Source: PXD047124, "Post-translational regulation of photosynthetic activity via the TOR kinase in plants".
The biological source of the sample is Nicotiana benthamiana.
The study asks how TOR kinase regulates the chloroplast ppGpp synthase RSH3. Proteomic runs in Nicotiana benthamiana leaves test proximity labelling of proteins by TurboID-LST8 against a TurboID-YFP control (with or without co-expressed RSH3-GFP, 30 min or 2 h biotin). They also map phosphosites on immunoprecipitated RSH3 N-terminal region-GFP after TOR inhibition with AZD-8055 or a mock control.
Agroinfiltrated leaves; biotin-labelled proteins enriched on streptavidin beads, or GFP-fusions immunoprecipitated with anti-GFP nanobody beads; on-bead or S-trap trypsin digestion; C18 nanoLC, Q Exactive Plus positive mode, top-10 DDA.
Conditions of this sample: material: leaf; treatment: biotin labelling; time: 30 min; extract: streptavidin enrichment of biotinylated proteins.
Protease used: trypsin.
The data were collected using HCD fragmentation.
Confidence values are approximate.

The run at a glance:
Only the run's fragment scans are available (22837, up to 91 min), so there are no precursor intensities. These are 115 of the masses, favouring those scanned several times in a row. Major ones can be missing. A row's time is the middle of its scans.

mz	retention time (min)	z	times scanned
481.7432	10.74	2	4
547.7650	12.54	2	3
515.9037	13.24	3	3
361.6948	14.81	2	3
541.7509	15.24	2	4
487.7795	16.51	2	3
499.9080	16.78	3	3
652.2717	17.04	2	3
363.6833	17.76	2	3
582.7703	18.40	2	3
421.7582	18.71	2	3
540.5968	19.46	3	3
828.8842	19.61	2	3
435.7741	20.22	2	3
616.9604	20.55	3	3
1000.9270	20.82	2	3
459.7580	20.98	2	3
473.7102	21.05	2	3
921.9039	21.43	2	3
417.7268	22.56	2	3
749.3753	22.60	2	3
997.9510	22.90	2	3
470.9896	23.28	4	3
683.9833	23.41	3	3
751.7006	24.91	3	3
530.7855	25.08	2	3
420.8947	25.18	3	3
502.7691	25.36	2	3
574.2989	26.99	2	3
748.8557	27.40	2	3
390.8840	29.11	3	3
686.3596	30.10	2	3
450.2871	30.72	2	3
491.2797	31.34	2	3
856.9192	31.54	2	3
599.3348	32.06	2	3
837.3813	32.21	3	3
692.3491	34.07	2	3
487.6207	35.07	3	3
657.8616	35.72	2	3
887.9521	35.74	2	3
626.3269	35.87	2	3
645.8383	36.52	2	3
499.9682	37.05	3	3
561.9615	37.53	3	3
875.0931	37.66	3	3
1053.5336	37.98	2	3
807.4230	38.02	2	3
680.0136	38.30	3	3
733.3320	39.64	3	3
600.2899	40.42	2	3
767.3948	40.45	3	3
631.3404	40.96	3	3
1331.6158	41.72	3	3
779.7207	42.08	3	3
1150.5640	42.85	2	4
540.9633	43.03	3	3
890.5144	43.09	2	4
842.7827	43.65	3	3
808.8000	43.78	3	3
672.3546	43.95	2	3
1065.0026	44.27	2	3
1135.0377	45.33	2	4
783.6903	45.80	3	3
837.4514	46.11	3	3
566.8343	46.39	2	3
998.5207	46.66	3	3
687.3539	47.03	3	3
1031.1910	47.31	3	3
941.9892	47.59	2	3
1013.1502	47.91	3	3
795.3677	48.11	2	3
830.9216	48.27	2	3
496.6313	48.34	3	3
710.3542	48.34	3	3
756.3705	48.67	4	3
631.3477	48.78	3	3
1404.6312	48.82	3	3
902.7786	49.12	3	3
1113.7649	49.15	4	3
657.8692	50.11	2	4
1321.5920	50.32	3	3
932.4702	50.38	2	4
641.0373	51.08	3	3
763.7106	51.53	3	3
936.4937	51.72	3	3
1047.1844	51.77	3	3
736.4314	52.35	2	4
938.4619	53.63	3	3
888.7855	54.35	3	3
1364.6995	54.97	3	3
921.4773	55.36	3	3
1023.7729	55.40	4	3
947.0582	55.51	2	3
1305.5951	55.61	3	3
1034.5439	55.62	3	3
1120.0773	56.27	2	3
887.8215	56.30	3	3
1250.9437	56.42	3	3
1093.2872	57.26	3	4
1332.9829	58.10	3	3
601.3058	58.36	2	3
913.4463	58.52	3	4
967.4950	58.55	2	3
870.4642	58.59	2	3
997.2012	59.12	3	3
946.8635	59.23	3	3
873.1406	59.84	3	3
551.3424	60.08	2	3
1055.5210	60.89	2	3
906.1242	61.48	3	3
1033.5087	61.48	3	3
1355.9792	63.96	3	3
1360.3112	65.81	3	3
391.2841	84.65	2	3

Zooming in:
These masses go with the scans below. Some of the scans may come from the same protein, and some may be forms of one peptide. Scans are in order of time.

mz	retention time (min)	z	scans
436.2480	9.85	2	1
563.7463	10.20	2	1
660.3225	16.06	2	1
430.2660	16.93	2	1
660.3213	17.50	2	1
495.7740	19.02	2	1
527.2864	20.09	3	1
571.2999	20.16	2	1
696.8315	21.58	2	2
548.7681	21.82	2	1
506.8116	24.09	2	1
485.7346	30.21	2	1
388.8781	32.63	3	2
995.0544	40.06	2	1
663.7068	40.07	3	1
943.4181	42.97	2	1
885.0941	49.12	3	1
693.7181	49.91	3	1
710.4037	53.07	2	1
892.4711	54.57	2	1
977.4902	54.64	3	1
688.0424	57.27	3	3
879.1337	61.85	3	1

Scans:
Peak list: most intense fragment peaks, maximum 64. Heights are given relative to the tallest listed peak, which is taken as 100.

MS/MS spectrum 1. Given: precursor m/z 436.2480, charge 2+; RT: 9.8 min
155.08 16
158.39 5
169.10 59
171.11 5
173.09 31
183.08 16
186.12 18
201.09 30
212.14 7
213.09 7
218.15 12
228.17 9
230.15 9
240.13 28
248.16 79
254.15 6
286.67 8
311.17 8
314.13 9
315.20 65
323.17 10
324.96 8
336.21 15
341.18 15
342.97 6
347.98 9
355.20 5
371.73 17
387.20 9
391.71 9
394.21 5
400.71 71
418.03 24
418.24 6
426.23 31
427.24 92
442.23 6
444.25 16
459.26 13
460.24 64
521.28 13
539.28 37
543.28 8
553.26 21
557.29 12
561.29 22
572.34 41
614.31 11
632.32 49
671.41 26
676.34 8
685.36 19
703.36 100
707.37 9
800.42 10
Best hit: EAVKEPAK
Assignment confidence: 0.99
Competing matches: n/a
Protein: Heat shock 70 kDa protein 15-like (LOC107784103, A0A1S3Z8Y2, Nicotiana tabacum)
Fragment assignments: 173.09 (a2), 183.08 (b2-18), 201.09 (b2), 218.15 (y2), 286.67 (y5(2+)), 315.20 (y3), 336.21 (y6(2+)), 371.73 (y7(2+)), 426.23 (y4-18), 427.24 (precursor-18(2+)), 444.25 (y4), 539.28 (b5-18), 557.29 (b5), 572.34 (y5), 671.41 (y6), 707.37 (b7-18)

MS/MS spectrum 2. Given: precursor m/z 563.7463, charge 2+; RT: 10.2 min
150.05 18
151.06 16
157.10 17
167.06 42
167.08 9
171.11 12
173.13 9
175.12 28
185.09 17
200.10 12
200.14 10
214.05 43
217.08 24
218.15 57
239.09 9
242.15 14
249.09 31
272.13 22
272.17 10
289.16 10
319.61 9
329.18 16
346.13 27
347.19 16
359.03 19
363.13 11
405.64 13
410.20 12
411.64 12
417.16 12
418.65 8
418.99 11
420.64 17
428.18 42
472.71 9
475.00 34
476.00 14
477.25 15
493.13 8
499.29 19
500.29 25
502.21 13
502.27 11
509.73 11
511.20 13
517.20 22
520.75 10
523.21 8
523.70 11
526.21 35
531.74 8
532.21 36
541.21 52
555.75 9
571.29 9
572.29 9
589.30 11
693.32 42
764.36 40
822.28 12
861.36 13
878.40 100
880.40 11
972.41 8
Best hit: TM(ox)NASEC(cam)VAK
Assignment confidence: 0.99
Competing matches: n/a
Protein: Heat shock 70 kDa protein 15-like (LOC107784103, A0A1S3Z8Y2, Nicotiana tabacum)
Fragment assignments: 185.09 (b2-64), 200.14 (y2-18), 218.15 (y2), 249.09 (b2), 363.13 (b3), 477.25 (y4), 693.32 (y6), 764.36 (y7), 878.40 (y8)

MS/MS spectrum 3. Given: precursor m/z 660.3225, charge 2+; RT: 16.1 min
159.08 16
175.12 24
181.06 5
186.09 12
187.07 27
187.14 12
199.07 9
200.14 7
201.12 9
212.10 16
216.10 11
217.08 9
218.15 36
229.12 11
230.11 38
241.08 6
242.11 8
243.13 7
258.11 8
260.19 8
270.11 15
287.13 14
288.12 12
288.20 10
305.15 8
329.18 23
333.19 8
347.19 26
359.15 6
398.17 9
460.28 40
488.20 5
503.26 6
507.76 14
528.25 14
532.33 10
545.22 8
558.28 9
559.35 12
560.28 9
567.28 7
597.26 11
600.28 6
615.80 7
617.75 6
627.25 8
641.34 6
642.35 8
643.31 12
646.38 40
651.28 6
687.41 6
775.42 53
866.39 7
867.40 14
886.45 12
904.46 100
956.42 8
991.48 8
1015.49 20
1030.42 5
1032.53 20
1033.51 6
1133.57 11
Best hit: ADTQEESVIEAK
Assignment confidence: 0.99
Competing matches: n/a
Protein: Thioredoxin reductase (LOC104218345, A0A1U7VL85, Nicotiana sylvestris)
Fragment assignments: 159.08 (a2), 187.07 (b2), 199.07 (int DT-18), 200.14 (y2-18), 201.12 (y2-17), 212.10 (int TQ-18), 217.08 (int DT), 218.15 (y2), 230.11 (int TQ), 243.13 (int IE), 258.11 (int QE), 270.11 (b3-18), 288.12 (b3), 329.18 (y3-18), 347.19 (y3), 359.15 (int TQE), 398.17 (b4-18), 460.28 (y4), 488.20 (int TQEE), 507.76 (y9-18(2+)), 545.22 (b5), 558.28 (y10-18(2+)), 559.35 (y5), 567.28 (y10(2+)), 615.80 (y11-18(2+)), 646.38 (y6), 775.42 (y7), 886.45 (y8-18), 904.46 (y8), 956.42 (b9-17), 1015.49 (y9-17), 1133.57 (y10)

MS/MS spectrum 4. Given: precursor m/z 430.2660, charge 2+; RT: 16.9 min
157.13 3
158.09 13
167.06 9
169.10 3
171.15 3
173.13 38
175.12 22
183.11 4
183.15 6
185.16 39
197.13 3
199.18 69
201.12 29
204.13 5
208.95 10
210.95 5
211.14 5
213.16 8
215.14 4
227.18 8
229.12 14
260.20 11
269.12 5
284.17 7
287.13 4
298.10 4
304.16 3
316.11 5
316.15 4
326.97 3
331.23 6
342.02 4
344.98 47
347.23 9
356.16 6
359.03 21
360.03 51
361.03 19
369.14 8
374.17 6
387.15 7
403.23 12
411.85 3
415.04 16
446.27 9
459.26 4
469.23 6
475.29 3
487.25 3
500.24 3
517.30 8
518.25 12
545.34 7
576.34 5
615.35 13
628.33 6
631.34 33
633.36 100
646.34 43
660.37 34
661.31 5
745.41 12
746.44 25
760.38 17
Best hit: LIGTQSLK
Assignment confidence: 0.99
Competing matches: n/a
Protein: Phosphomannomutase (PMM, A0A1S4A695, Nicotiana tabacum)
Fragment assignments: 199.18 (a2), 227.18 (b2), 260.20 (y2), 269.12 (int GTQ-18), 287.13 (int GTQ), 347.23 (y3), 374.17 (int GTQS), 475.29 (y4), 576.34 (y5), 615.35 (y6-18), 633.36 (y6), 746.44 (y7)

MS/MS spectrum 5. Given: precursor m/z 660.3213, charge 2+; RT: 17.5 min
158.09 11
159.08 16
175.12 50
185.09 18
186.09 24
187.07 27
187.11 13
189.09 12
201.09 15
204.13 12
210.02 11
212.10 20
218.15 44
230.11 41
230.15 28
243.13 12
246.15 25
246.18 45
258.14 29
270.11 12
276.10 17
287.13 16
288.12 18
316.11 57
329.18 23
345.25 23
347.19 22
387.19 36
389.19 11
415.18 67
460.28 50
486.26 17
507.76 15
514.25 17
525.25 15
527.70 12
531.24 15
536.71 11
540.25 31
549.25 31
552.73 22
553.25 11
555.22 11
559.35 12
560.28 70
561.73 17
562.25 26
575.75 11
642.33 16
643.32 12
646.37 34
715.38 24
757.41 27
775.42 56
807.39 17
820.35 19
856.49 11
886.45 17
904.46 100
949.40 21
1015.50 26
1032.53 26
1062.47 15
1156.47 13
Same precursor as scan 3. Shared peaks include that scan's b3, y2, y3, y4, y5, y6, y7 and y8.
Best hit: ADTQEESVIEAK
Assignment confidence: 0.99
Competing matches: n/a
Protein: Thioredoxin reductase (LOC104218345, A0A1U7VL85, Nicotiana sylvestris)
Fragment assignments: 159.08 (a2), 187.07 (b2), 218.15 (y2), 270.11 (b3-18), 288.12 (b3), 329.18 (y3-18), 347.19 (y3), 460.28 (y4), 507.76 (y9-18(2+)), 559.35 (y5), 646.37 (y6), 757.41 (y7-18), 775.42 (y7), 886.45 (y8-18), 904.46 (y8), 1015.50 (y9-17), 1032.53 (y9)

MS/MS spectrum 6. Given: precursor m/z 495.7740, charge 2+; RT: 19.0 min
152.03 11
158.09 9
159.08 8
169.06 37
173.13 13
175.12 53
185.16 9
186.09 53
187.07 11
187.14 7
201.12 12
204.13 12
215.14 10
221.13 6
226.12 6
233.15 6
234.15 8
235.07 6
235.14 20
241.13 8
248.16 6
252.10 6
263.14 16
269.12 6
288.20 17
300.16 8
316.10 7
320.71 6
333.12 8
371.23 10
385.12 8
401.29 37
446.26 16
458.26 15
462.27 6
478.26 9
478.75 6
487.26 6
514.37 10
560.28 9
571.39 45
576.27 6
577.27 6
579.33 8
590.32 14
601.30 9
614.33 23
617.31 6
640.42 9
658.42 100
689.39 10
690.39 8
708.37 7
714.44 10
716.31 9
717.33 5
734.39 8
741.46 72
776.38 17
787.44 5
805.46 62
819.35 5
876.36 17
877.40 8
Best hit: GQM(ox)SGILIR
Assignment confidence: 0.99
Competing matches: n/a
Protein: Thioredoxin reductase (LOC104218345, A0A1U7VL85, Nicotiana sylvestris)
Fragment assignments: 158.09 (a2), 169.06 (b2-17), 175.12 (y1), 186.09 (b2), 235.07 (int M(ox)S), 269.12 (b3-64), 288.20 (y2), 316.10 (b3-17), 320.71 (y6-18(2+)), 333.12 (b3), 401.29 (y3), 458.26 (y8-18(2+)), 487.26 (precursor-17(2+)), 514.37 (y4), 571.39 (y5), 640.42 (y6-18), 658.42 (y6), 741.46 (y7-64), 805.46 (y7)

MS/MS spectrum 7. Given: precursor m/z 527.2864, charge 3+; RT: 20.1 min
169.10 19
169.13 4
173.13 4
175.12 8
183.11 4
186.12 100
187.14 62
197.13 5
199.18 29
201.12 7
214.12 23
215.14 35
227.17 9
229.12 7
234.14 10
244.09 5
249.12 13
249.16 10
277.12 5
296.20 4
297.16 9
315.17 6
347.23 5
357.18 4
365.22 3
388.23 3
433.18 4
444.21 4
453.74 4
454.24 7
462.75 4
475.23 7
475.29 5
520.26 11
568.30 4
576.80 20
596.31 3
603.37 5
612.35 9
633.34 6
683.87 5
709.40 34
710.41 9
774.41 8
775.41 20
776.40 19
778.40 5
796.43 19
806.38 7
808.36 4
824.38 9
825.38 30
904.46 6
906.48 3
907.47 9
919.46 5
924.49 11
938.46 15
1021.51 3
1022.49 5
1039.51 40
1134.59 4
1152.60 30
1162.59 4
Best hit: no reliable match

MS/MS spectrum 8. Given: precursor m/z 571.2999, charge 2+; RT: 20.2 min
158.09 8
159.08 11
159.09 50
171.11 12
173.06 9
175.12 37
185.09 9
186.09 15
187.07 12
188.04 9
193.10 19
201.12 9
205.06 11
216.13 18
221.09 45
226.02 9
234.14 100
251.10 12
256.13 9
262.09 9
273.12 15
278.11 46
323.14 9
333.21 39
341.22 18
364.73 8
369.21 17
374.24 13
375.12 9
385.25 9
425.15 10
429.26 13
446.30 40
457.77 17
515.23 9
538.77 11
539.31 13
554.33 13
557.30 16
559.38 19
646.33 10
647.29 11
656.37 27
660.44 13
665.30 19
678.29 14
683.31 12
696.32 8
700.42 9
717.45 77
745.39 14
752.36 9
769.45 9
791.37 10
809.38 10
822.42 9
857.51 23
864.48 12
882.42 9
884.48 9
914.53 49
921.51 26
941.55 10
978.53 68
Best hit: YGGM(ox)GTILVSK
Assignment confidence: 0.99
Competing matches: n/a
Protein: Mannose-1-phosphate guanyltransferase alpha-B (LOC107773227, A0A1S3Y7B8, Nicotiana tabacum)
Fragment assignments: 159.08 (int GT), 193.10 (a2), 205.06 (int GM(ox)), 216.13 (y2-18), 221.09 (b2), 234.14 (y2), 262.09 (int GGM(ox)), 278.11 (b3), 333.21 (y3), 425.15 (b4), 446.30 (y4), 559.38 (y5), 678.29 (b7-18), 717.45 (y7), 745.39 (b8-64), 791.37 (b8-18), 857.51 (y9-64), 864.48 (y8), 914.53 (y10-64), 921.51 (y9), 978.53 (y10)

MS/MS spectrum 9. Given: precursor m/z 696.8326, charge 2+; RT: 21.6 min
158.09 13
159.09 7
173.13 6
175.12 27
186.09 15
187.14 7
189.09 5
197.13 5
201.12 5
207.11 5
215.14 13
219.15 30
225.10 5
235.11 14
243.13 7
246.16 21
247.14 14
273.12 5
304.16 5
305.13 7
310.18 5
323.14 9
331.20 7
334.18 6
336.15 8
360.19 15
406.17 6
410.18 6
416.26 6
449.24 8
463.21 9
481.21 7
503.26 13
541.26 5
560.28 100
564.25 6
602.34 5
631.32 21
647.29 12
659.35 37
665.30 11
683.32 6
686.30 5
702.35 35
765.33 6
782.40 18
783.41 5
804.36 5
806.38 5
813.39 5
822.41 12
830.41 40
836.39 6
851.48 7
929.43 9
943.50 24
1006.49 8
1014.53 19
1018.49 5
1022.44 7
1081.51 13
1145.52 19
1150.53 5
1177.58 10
Best hit: VFSEM(ox)GTSLNYK selected as M+1
Assignment confidence: 0.65
Competing matches: n/a
Protein: Pyruvate, phosphate dikinase (LOC104229459, A0A1U7X0K9, Nicotiana sylvestris), if the peptide is right
Fragment assignments: 219.15 (a2), 247.14 (b2), 310.18 (y2), 334.18 (b3), 564.25 (y10-18(2+)), 782.40 (y7), 929.43 (y8), 1081.51 (y10-64), 1145.52 (y10)

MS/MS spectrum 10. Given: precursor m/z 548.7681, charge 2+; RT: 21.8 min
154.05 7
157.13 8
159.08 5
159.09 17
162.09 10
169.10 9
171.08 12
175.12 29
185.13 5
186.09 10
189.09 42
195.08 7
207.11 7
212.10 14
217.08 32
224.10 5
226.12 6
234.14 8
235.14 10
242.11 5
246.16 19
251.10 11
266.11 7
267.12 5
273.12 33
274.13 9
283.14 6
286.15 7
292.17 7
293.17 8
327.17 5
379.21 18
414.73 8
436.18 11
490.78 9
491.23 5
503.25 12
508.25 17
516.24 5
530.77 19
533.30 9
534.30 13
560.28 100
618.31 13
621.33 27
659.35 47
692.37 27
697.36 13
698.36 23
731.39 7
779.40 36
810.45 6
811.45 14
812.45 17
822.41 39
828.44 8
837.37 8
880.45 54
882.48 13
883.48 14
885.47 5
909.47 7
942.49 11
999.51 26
Best hit: TDTSALEGFR
Assignment confidence: 0.55
Competing matches: SETSALEGFR (0.35)
Different peptides fit this precursor.
Fragment assignments for the first candidate: 175.12 (y1), 189.09 (a2), 217.08 (b2), 379.21 (y3), 508.25 (y4), 621.33 (y5), 692.37 (y6), 779.40 (y7), 880.45 (y8)

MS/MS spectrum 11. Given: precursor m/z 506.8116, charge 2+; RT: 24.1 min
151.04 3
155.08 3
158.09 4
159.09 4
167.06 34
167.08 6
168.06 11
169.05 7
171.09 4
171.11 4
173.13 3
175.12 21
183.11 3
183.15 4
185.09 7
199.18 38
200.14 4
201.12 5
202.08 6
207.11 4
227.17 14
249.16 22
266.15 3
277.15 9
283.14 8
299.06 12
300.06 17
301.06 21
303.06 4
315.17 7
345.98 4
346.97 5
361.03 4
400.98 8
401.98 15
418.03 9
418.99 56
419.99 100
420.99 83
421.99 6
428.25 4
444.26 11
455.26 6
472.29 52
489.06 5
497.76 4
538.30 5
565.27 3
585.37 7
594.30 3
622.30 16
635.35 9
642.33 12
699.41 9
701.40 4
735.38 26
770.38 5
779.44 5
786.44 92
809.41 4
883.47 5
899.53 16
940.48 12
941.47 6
Best hit: ILSNIPISR
Assignment confidence: 0.95
Competing matches: n/a
Protein: ribose-phosphate diphosphokinase (LOC104227721, A0A1U7WM22, Nicotiana sylvestris)
Fragment assignments: 158.09 (y1-17), 175.12 (y1), 199.18 (a2), 227.17 (b2), 315.17 (int LSN), 428.25 (b4), 455.26 (y4-17), 472.29 (y4), 585.37 (y5), 699.41 (y6), 786.44 (y7), 899.53 (y8)

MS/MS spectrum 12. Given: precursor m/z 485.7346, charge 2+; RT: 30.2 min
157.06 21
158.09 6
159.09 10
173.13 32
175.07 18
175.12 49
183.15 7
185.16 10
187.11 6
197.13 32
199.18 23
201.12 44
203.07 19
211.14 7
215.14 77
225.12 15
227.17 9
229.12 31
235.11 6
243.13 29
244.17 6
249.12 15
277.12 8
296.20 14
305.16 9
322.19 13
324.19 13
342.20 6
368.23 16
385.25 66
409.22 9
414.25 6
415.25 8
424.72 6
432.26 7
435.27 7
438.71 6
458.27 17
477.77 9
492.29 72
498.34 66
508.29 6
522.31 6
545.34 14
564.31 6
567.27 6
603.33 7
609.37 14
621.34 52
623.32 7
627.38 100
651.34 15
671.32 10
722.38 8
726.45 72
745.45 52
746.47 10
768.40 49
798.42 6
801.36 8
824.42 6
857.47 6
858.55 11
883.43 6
Best hit: SDFEGIFR
Assignment confidence: 0.99
Competing matches: n/a
Protein: Pyruvate, phosphate dikinase (LOC104229459, A0A1U7X0K9, Nicotiana sylvestris)
Fragment assignments: 158.09 (y1-17), 175.07 (a2), 175.12 (y1), 203.07 (b2), 305.16 (y2-17), 322.19 (y2), 435.27 (y3), 492.29 (y4), 621.34 (y5), 768.40 (y6), 883.43 (y7)
Looks chimeric with: ELVELPLR, 2+, precursor 484.79. Ions: 243.13 (b2), 342.20 (b3), 385.25 (y3), 498.34 (y4), 627.38 (y5), 726.45 (y6)

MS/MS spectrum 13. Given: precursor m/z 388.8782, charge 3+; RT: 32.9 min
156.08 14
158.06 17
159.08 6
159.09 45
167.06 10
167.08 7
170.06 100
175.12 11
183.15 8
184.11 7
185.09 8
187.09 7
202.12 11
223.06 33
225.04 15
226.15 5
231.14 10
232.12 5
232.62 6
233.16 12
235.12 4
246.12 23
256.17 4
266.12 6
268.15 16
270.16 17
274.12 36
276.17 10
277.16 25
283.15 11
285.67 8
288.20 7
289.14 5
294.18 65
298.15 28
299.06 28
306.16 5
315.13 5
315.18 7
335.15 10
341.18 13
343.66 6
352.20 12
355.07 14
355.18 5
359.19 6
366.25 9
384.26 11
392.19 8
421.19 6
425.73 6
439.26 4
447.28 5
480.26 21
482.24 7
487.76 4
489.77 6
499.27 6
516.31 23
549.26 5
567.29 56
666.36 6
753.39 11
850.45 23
Best hit: WKPSVSWFK
Assignment confidence: 0.99
Competing matches: n/a
Protein: Photosystem I P700 chlorophyll a apoprotein A2 (psaB, Q3C1H9, Nicotiana sylvestris)
Fragment assignments: 159.09 (imm(W)), 232.12 (y3-17(2+)), 276.17 (y2-18), 277.16 (y2-17), 294.18 (y2), 298.15 (b2-17), 315.18 (b2), 421.19 (int SWF), 425.73 (y7(2+)), 480.26 (y3), 482.24 (b4-17), 489.77 (y8(2+)), 499.27 (b4), 567.29 (y4), 666.36 (y5), 753.39 (y6), 850.45 (y7)

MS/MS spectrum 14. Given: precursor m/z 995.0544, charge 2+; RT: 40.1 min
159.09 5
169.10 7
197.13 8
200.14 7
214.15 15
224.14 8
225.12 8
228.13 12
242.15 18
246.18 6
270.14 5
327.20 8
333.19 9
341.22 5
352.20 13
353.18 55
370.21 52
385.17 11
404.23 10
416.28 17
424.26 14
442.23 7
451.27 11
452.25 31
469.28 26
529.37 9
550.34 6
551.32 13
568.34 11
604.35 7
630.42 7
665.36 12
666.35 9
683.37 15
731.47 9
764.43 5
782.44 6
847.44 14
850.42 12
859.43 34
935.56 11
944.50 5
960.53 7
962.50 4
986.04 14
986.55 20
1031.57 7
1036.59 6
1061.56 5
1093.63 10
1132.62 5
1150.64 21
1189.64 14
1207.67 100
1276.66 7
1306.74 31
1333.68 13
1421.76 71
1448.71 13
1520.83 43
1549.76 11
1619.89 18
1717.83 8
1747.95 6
Best hit: QLQVVDVGGGTGFTTLGIVK
Assignment confidence: 0.99
Competing matches: n/a
Protein: 2-methyl-6-phytyl-1,4-hydroquinone methyltransferase, chloroplastic-like (LOC104210164, A0A1U7UX01, Nicotiana sylvestris)
Fragment assignments: 200.14 (int QV-28), 214.15 (a2), 224.14 (b2-18), 225.12 (b2-17), 228.13 (int QV), 242.15 (b2), 246.18 (y2), 327.20 (int QVV), 341.22 (int LQV), 352.20 (b3-18), 353.18 (b3-17), 370.21 (b3), 416.28 (y4), 442.23 (int QVVD), 451.27 (b4-18), 452.25 (b4-17), 469.28 (b4), 529.37 (y5), 550.34 (b5-18), 551.32 (b5-17), 568.34 (b5), 604.35 (y13(2+)), 630.42 (y6), 665.36 (b6-18), 666.35 (b6-17), 683.37 (b6), 731.47 (y7), 764.43 (b7-18), 782.44 (b7), 935.56 (y9), 986.04 (precursor-18(2+)), 986.55 (precursor-17(2+)), 1036.59 (y10), 1093.63 (y11), 1150.64 (y12), 1189.64 (y13-18), 1207.67 (y13), 1306.74 (y14), 1421.76 (y15), 1520.83 (y16), 1619.89 (y17), 1747.95 (y18)

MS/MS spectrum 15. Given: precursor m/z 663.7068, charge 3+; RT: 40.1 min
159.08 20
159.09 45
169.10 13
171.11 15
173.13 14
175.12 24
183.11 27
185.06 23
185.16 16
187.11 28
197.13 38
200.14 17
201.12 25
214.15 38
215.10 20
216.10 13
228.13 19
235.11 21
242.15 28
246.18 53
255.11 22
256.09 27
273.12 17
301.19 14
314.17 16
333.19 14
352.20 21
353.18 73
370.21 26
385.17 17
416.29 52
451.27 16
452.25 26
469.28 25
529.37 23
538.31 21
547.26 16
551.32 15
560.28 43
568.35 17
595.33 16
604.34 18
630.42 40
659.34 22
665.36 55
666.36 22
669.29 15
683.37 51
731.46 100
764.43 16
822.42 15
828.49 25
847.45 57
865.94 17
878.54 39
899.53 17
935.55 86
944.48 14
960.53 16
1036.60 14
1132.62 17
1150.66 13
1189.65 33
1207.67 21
Same neutral mass as scan 14, in a different charge state and at about the same time. Shared peaks include that scan's y5, y6, y7, y9, y10, y12, y13 and y13(2+).
Best hit: QLQVVDVGGGTGFTTLGIVK
Assignment confidence: 0.99
Competing matches: n/a
Protein: 2-methyl-6-phytyl-1,4-hydroquinone methyltransferase, chloroplastic-like (LOC104210164, A0A1U7UX01, Nicotiana sylvestris)
Fragment assignments: 159.08 (int GT), 171.11 (int LG), 187.11 (int VD-28), 200.14 (int QV-28), 214.15 (a2), 215.10 (int VD), 216.10 (int GGT), 228.13 (int QV), 242.15 (b2), 246.18 (y2), 273.12 (int GGGT), 314.17 (int VVD), 352.20 (b3-18), 353.18 (b3-17), 370.21 (b3), 416.29 (y4), 451.27 (b4-18), 452.25 (b4-17), 469.28 (b4), 529.37 (y5), 538.31 (y11-18(2+)), 551.32 (b5-17), 568.35 (b5), 595.33 (y13-18(2+)), 604.34 (y13(2+)), 630.42 (y6), 665.36 (b6-18), 683.37 (b6), 731.46 (y7), 764.43 (b7-18), 878.54 (y8), 935.55 (y9), 1036.60 (y10), 1150.66 (y12), 1189.65 (y13-18), 1207.67 (y13)

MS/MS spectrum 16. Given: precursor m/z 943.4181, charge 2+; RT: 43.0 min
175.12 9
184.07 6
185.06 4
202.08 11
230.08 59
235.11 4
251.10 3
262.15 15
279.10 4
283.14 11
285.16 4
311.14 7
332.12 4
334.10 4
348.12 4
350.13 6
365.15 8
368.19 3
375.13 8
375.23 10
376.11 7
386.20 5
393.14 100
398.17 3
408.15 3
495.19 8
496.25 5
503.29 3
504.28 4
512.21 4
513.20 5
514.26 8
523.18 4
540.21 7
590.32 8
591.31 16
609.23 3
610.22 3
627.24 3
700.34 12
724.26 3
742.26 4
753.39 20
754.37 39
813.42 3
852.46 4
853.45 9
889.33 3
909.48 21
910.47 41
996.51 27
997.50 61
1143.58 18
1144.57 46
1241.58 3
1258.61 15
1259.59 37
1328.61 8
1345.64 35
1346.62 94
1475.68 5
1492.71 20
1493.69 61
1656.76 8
Best hit: no confident match

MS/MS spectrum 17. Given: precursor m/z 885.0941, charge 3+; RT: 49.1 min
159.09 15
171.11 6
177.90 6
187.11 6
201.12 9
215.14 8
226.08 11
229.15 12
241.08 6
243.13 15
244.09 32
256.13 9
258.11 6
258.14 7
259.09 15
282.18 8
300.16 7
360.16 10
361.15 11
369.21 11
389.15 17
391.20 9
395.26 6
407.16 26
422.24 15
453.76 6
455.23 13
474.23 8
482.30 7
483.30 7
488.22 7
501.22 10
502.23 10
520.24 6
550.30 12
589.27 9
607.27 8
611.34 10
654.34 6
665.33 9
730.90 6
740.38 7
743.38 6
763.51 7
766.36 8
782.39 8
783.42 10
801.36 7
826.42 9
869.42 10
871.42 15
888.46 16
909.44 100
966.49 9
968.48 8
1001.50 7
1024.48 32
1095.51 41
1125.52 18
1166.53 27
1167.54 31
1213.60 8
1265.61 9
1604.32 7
Best hit: ENYISPALLEEEVAADPFDQFQK
Assignment confidence: 0.99
Competing matches: n/a
Protein: NAD(P)H-hydrate epimerase (LOC107759856, A0A1S3X065, Nicotiana tabacum)
Fragment assignments: 171.11 (int VA), 201.12 (int IS), 215.14 (int LE-28), 226.08 (b2-18), 241.08 (int EE-18), 243.13 (int LE), 244.09 (b2), 256.13 (int SPA), 258.11 (int AAD), 258.14 (y2-17), 259.09 (int EE), 282.18 (int PAL), 300.16 (int EVA), 360.16 (int DPF), 369.21 (int ISPA), 389.15 (b3-18), 395.26 (int PALL), 407.16 (b3), 422.24 (y3), 455.23 (y7(2+)), 488.22 (int PFDQ), 501.22 (int LEEE), 502.23 (b4-18), 520.24 (b4), 550.30 (y4), 589.27 (b5-18), 607.27 (b5), 665.33 (y5), 871.42 (b8-17), 888.46 (b8), 909.44 (y7), 966.49 (y17-18(2+)), 1024.48 (y8), 1095.51 (y9), 1166.53 (y10), 1167.54 (y10 isotope), 1265.61 (y11)

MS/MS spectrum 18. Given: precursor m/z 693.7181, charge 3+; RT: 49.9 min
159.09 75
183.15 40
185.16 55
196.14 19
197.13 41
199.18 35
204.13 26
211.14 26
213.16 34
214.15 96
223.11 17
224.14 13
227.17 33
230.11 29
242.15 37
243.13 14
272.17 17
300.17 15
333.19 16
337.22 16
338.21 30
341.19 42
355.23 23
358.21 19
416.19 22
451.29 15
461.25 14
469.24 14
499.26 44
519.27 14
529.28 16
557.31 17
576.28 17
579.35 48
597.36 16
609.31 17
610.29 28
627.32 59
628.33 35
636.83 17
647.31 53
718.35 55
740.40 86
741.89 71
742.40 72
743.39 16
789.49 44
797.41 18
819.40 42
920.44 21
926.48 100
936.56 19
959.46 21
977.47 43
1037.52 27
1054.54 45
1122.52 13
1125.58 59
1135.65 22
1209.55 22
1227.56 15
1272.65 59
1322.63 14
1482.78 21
Best hit: QILIEPIFAQWIQSAHGK
Assignment confidence: 0.99
Competing matches: n/a
Protein: Photosystem I P700 chlorophyll a apoprotein A2 (psaB, Q3C1H9, Nicotiana sylvestris)
Fragment assignments: 159.09 (imm(W)), 183.15 (int PI-28), 199.18 (int IL-28), 204.13 (y2), 211.14 (int PI), 214.15 (a2), 224.14 (b2-18), 227.17 (int IL), 242.15 (b2), 243.13 (int IE), 272.17 (int WI-28), 300.17 (int WI), 337.22 (b3-18), 338.21 (b3-17), 341.19 (y3), 355.23 (b3), 358.21 (int PIF), 451.29 (b4-17), 499.26 (y5), 519.27 (y9-17(2+)), 557.31 (int PIFAQ), 579.35 (b5-18), 597.36 (b5), 609.31 (y6-18), 610.29 (y6-17), 627.32 (y6), 636.83 (y11(2+)), 740.40 (y7), 741.89 (y13(2+)), 742.40 (y13(2+) isotope), 743.39 (int PIFAQW), 789.49 (b7-18), 797.41 (y14-18(2+)), 926.48 (y8), 936.56 (b8-18), 1037.52 (y9-17), 1054.54 (y9), 1125.58 (y10), 1135.65 (b10-18), 1272.65 (y11), 1482.78 (y13)

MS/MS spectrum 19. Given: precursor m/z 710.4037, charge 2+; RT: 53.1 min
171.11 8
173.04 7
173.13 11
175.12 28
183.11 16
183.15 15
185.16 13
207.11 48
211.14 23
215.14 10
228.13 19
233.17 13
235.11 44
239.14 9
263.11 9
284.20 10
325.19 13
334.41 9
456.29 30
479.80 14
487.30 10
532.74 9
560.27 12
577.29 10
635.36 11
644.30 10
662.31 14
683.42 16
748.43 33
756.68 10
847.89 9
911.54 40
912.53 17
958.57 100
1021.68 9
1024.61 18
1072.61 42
Best hit: SFINPIIEFLAR
Assignment confidence: 0.99
Competing matches: n/a
Protein: Glucan endo-1,3-beta-glucosidase (SP41A, P23432, Nicotiana tabacum) (or a close relative)
Fragment assignments: 175.12 (y1), 183.15 (int PI-28), 207.11 (a2), 211.14 (int PI), 228.13 (int IN), 235.11 (b2), 325.19 (int INP), 479.80 (y8(2+)), 635.36 (y5), 748.43 (y6), 958.57 (y8), 1072.61 (y9)

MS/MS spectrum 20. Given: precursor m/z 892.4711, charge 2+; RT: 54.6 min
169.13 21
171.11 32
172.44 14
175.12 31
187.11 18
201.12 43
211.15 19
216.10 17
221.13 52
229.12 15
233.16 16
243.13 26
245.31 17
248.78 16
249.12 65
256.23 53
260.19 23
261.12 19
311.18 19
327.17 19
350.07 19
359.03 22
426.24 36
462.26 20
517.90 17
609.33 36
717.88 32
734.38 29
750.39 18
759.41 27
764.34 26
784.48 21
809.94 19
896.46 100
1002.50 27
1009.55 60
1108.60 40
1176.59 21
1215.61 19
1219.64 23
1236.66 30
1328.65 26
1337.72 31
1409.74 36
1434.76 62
Best hit: TFTPTQVLGMVFSDLK
Assignment confidence: 0.99
Competing matches: n/a
Protein: Heat shock 70 kDa protein 15-like (LOC107784103, A0A1S3Z8Y2, Nicotiana tabacum)
Fragment assignments: 171.11 (int LG), 201.12 (int DL-28), 221.13 (a2), 229.12 (int DL), 249.12 (b2), 260.19 (y2), 327.17 (int PTQ), 426.24 (int PTQV), 462.26 (y4), 609.33 (y5), 717.88 (y13(2+)), 759.41 (y14-18(2+)), 896.46 (y8), 1009.55 (y9), 1108.60 (y10), 1219.64 (y11-17), 1236.66 (y11), 1337.72 (y12), 1409.74 (b13), 1434.76 (y13)

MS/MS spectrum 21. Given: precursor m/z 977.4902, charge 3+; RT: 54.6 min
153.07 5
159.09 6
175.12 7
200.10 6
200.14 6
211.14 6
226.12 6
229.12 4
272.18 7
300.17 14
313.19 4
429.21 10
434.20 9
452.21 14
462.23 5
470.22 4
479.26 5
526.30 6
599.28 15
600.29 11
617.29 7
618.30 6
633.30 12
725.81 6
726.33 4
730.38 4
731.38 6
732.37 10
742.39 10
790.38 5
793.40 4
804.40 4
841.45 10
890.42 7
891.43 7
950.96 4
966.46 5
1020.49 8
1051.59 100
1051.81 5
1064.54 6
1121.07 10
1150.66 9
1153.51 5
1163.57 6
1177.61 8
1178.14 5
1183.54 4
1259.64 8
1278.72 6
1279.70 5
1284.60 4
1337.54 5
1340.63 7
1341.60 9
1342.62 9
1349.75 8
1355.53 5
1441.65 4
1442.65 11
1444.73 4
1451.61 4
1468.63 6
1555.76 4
Best hit: LWEPTYEDSM(ox)SLIAQVPLVAAYVYR
Assignment confidence: 0.99
Competing matches: n/a
Protein: Citrate synthase (LOC104240548, A0A1U7XS13, Nicotiana sylvestris)
Fragment assignments: 159.09 (imm(W)), 175.12 (y1), 200.10 (int AQ), 211.14 (int PL), 272.18 (a2), 300.17 (b2), 313.19 (int IAQ), 429.21 (b3), 526.30 (y9(2+)), 742.39 (y6), 790.38 (b6), 841.45 (y7), 1051.59 (y9), 1150.66 (y10), 1278.72 (y11), 1337.54 (b11-18), 1349.75 (y12), 1355.53 (b11), 1468.63 (b12)

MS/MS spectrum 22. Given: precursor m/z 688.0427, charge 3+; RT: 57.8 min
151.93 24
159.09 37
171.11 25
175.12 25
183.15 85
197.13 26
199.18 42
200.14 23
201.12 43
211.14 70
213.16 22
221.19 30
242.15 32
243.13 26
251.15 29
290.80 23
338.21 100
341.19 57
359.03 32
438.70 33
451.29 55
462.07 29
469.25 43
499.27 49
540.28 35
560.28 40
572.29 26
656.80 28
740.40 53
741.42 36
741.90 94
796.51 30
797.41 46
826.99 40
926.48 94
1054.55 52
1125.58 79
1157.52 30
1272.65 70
Against scan 18, this peptide measures about 17.03 Da lighter. Recurring here: scan 18's y3, y5, y8, y9, y10, y11 and y13(2+). Shifted by that mass: that scan's b3 to 338.21.
Best hit: (pyro)-QILIEPIFAQWIQSAHGK
Assignment confidence: 0.99
Competing matches: n/a
Protein: Photosystem I P700 chlorophyll a apoprotein A2 (psaB, Q3C1H9, Nicotiana sylvestris)
Fragment assignments: 159.09 (imm(W)), 183.15 (int PI-28), 197.13 (a2), 211.14 (int PI), 242.15 (int IQ), 243.13 (int IE), 338.21 (b3), 341.19 (y3), 451.29 (b4), 499.27 (y5), 741.90 (y13(2+)), 797.41 (y14-18(2+)), 926.48 (y8), 1054.55 (y9), 1125.58 (y10), 1272.65 (y11)

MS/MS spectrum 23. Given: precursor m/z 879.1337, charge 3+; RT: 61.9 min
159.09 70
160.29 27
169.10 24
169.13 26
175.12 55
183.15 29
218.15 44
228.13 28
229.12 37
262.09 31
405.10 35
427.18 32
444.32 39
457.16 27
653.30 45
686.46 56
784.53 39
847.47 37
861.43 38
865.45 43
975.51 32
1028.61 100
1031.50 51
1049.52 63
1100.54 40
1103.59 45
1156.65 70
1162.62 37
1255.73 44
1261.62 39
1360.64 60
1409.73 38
Best hit: LPTVDSVSSYLESVQDEVAAVLIAK selected as M+2
Assignment confidence: 0.90
Competing matches: n/a
Protein: Protein transport protein SEC23 (LOC104229568, A0A1U7WPM3, Nicotiana sylvestris)
Fragment assignments: 183.15 (a2), 218.15 (y2), 228.13 (int VQ), 229.12 (int EV), 444.32 (y4), 784.53 (y8), 1028.61 (y10), 1031.50 (b10-18), 1049.52 (b10), 1156.65 (y11), 1162.62 (b11), 1255.73 (y12), 1360.64 (b13-18)

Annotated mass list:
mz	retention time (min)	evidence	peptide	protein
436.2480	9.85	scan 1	EAVKEPAK	Heat shock 70 kDa protein 15-like (A0A1S3Z8Y2)
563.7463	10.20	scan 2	TM(ox)NASEC(cam)VAK	Heat shock 70 kDa protein 15-like (A0A1S3Z8Y2)
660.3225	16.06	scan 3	ADTQEESVIEAK	Thioredoxin reductase (A0A1U7VL85)
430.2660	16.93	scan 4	LIGTQSLK	PMM
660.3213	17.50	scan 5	ADTQEESVIEAK	Thioredoxin reductase (A0A1U7VL85)
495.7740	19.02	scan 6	GQM(ox)SGILIR	Thioredoxin reductase (A0A1U7VL85)
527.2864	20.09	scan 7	unknown	-
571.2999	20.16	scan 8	YGGM(ox)GTILVSK	Mannose-1-phosphate guanyltransferase alpha-B (A0A1S3Y7B8)
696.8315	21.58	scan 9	VFSEM(ox)GTSLNYK selected as M+1 (uncertain)	Pyruvate, phosphate dikinase (A0A1U7X0K9), if the peptide is right
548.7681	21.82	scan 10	TDTSALEGFR (uncertain)	-
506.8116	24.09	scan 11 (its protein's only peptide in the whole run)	ILSNIPISR	ribose-phosphate diphosphokinase (A0A1U7WM22) (rests on one peptide)
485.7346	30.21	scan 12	SDFEGIFR	Pyruvate, phosphate dikinase (A0A1U7X0K9)
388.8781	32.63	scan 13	WKPSVSWFK	psaB
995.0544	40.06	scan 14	QLQVVDVGGGTGFTTLGIVK	2-methyl-6-phytyl-1,4-hydroquinone methyltransferase, chloroplastic-like (A0A1U7UX01)
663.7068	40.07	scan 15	QLQVVDVGGGTGFTTLGIVK	2-methyl-6-phytyl-1,4-hydroquinone methyltransferase, chloroplastic-like (A0A1U7UX01)
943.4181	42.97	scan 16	unknown	-
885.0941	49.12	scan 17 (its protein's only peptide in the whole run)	ENYISPALLEEEVAADPFDQFQK	NAD(P)H-hydrate epimerase (A0A1S3X065) (rests on one peptide)
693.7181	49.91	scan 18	QILIEPIFAQWIQSAHGK	psaB
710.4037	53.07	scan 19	SFINPIIEFLAR	SP41A (or a close relative)
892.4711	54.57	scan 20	TFTPTQVLGMVFSDLK	Heat shock 70 kDa protein 15-like (A0A1S3Z8Y2)
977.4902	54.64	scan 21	LWEPTYEDSM(ox)SLIAQVPLVAAYVYR	Citrate synthase (A0A1U7XS13)
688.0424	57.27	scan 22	(pyro)-QILIEPIFAQWIQSAHGK	psaB
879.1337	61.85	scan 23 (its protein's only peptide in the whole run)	LPTVDSVSSYLESVQDEVAAVLIAK selected as M+2	Protein transport protein SEC23 (A0A1U7WPM3) (rests on one peptide)

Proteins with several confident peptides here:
- Scans 1, 2 and 20: 3 peptides of Heat shock 70 kDa protein 15-like (LOC107784103, A0A1S3Z8Y2, Nicotiana tabacum). These scans cover residues 111-126, 362-371 and 512-519 of its 854 residues.
- Scans 3, 5 and 6: 2 peptides of Thioredoxin reductase (LOC104218345, A0A1U7VL85, Nicotiana sylvestris). These scans cover residues 318-326 and 328-339 of its 550 residues.
- Scans 13, 18 and 22: 2 peptides of Photosystem I P700 chlorophyll a apoprotein A2 (psaB, Q3C1H9, Nicotiana sylvestris). These scans cover residues 161-169 and 452-469 of its 734 residues.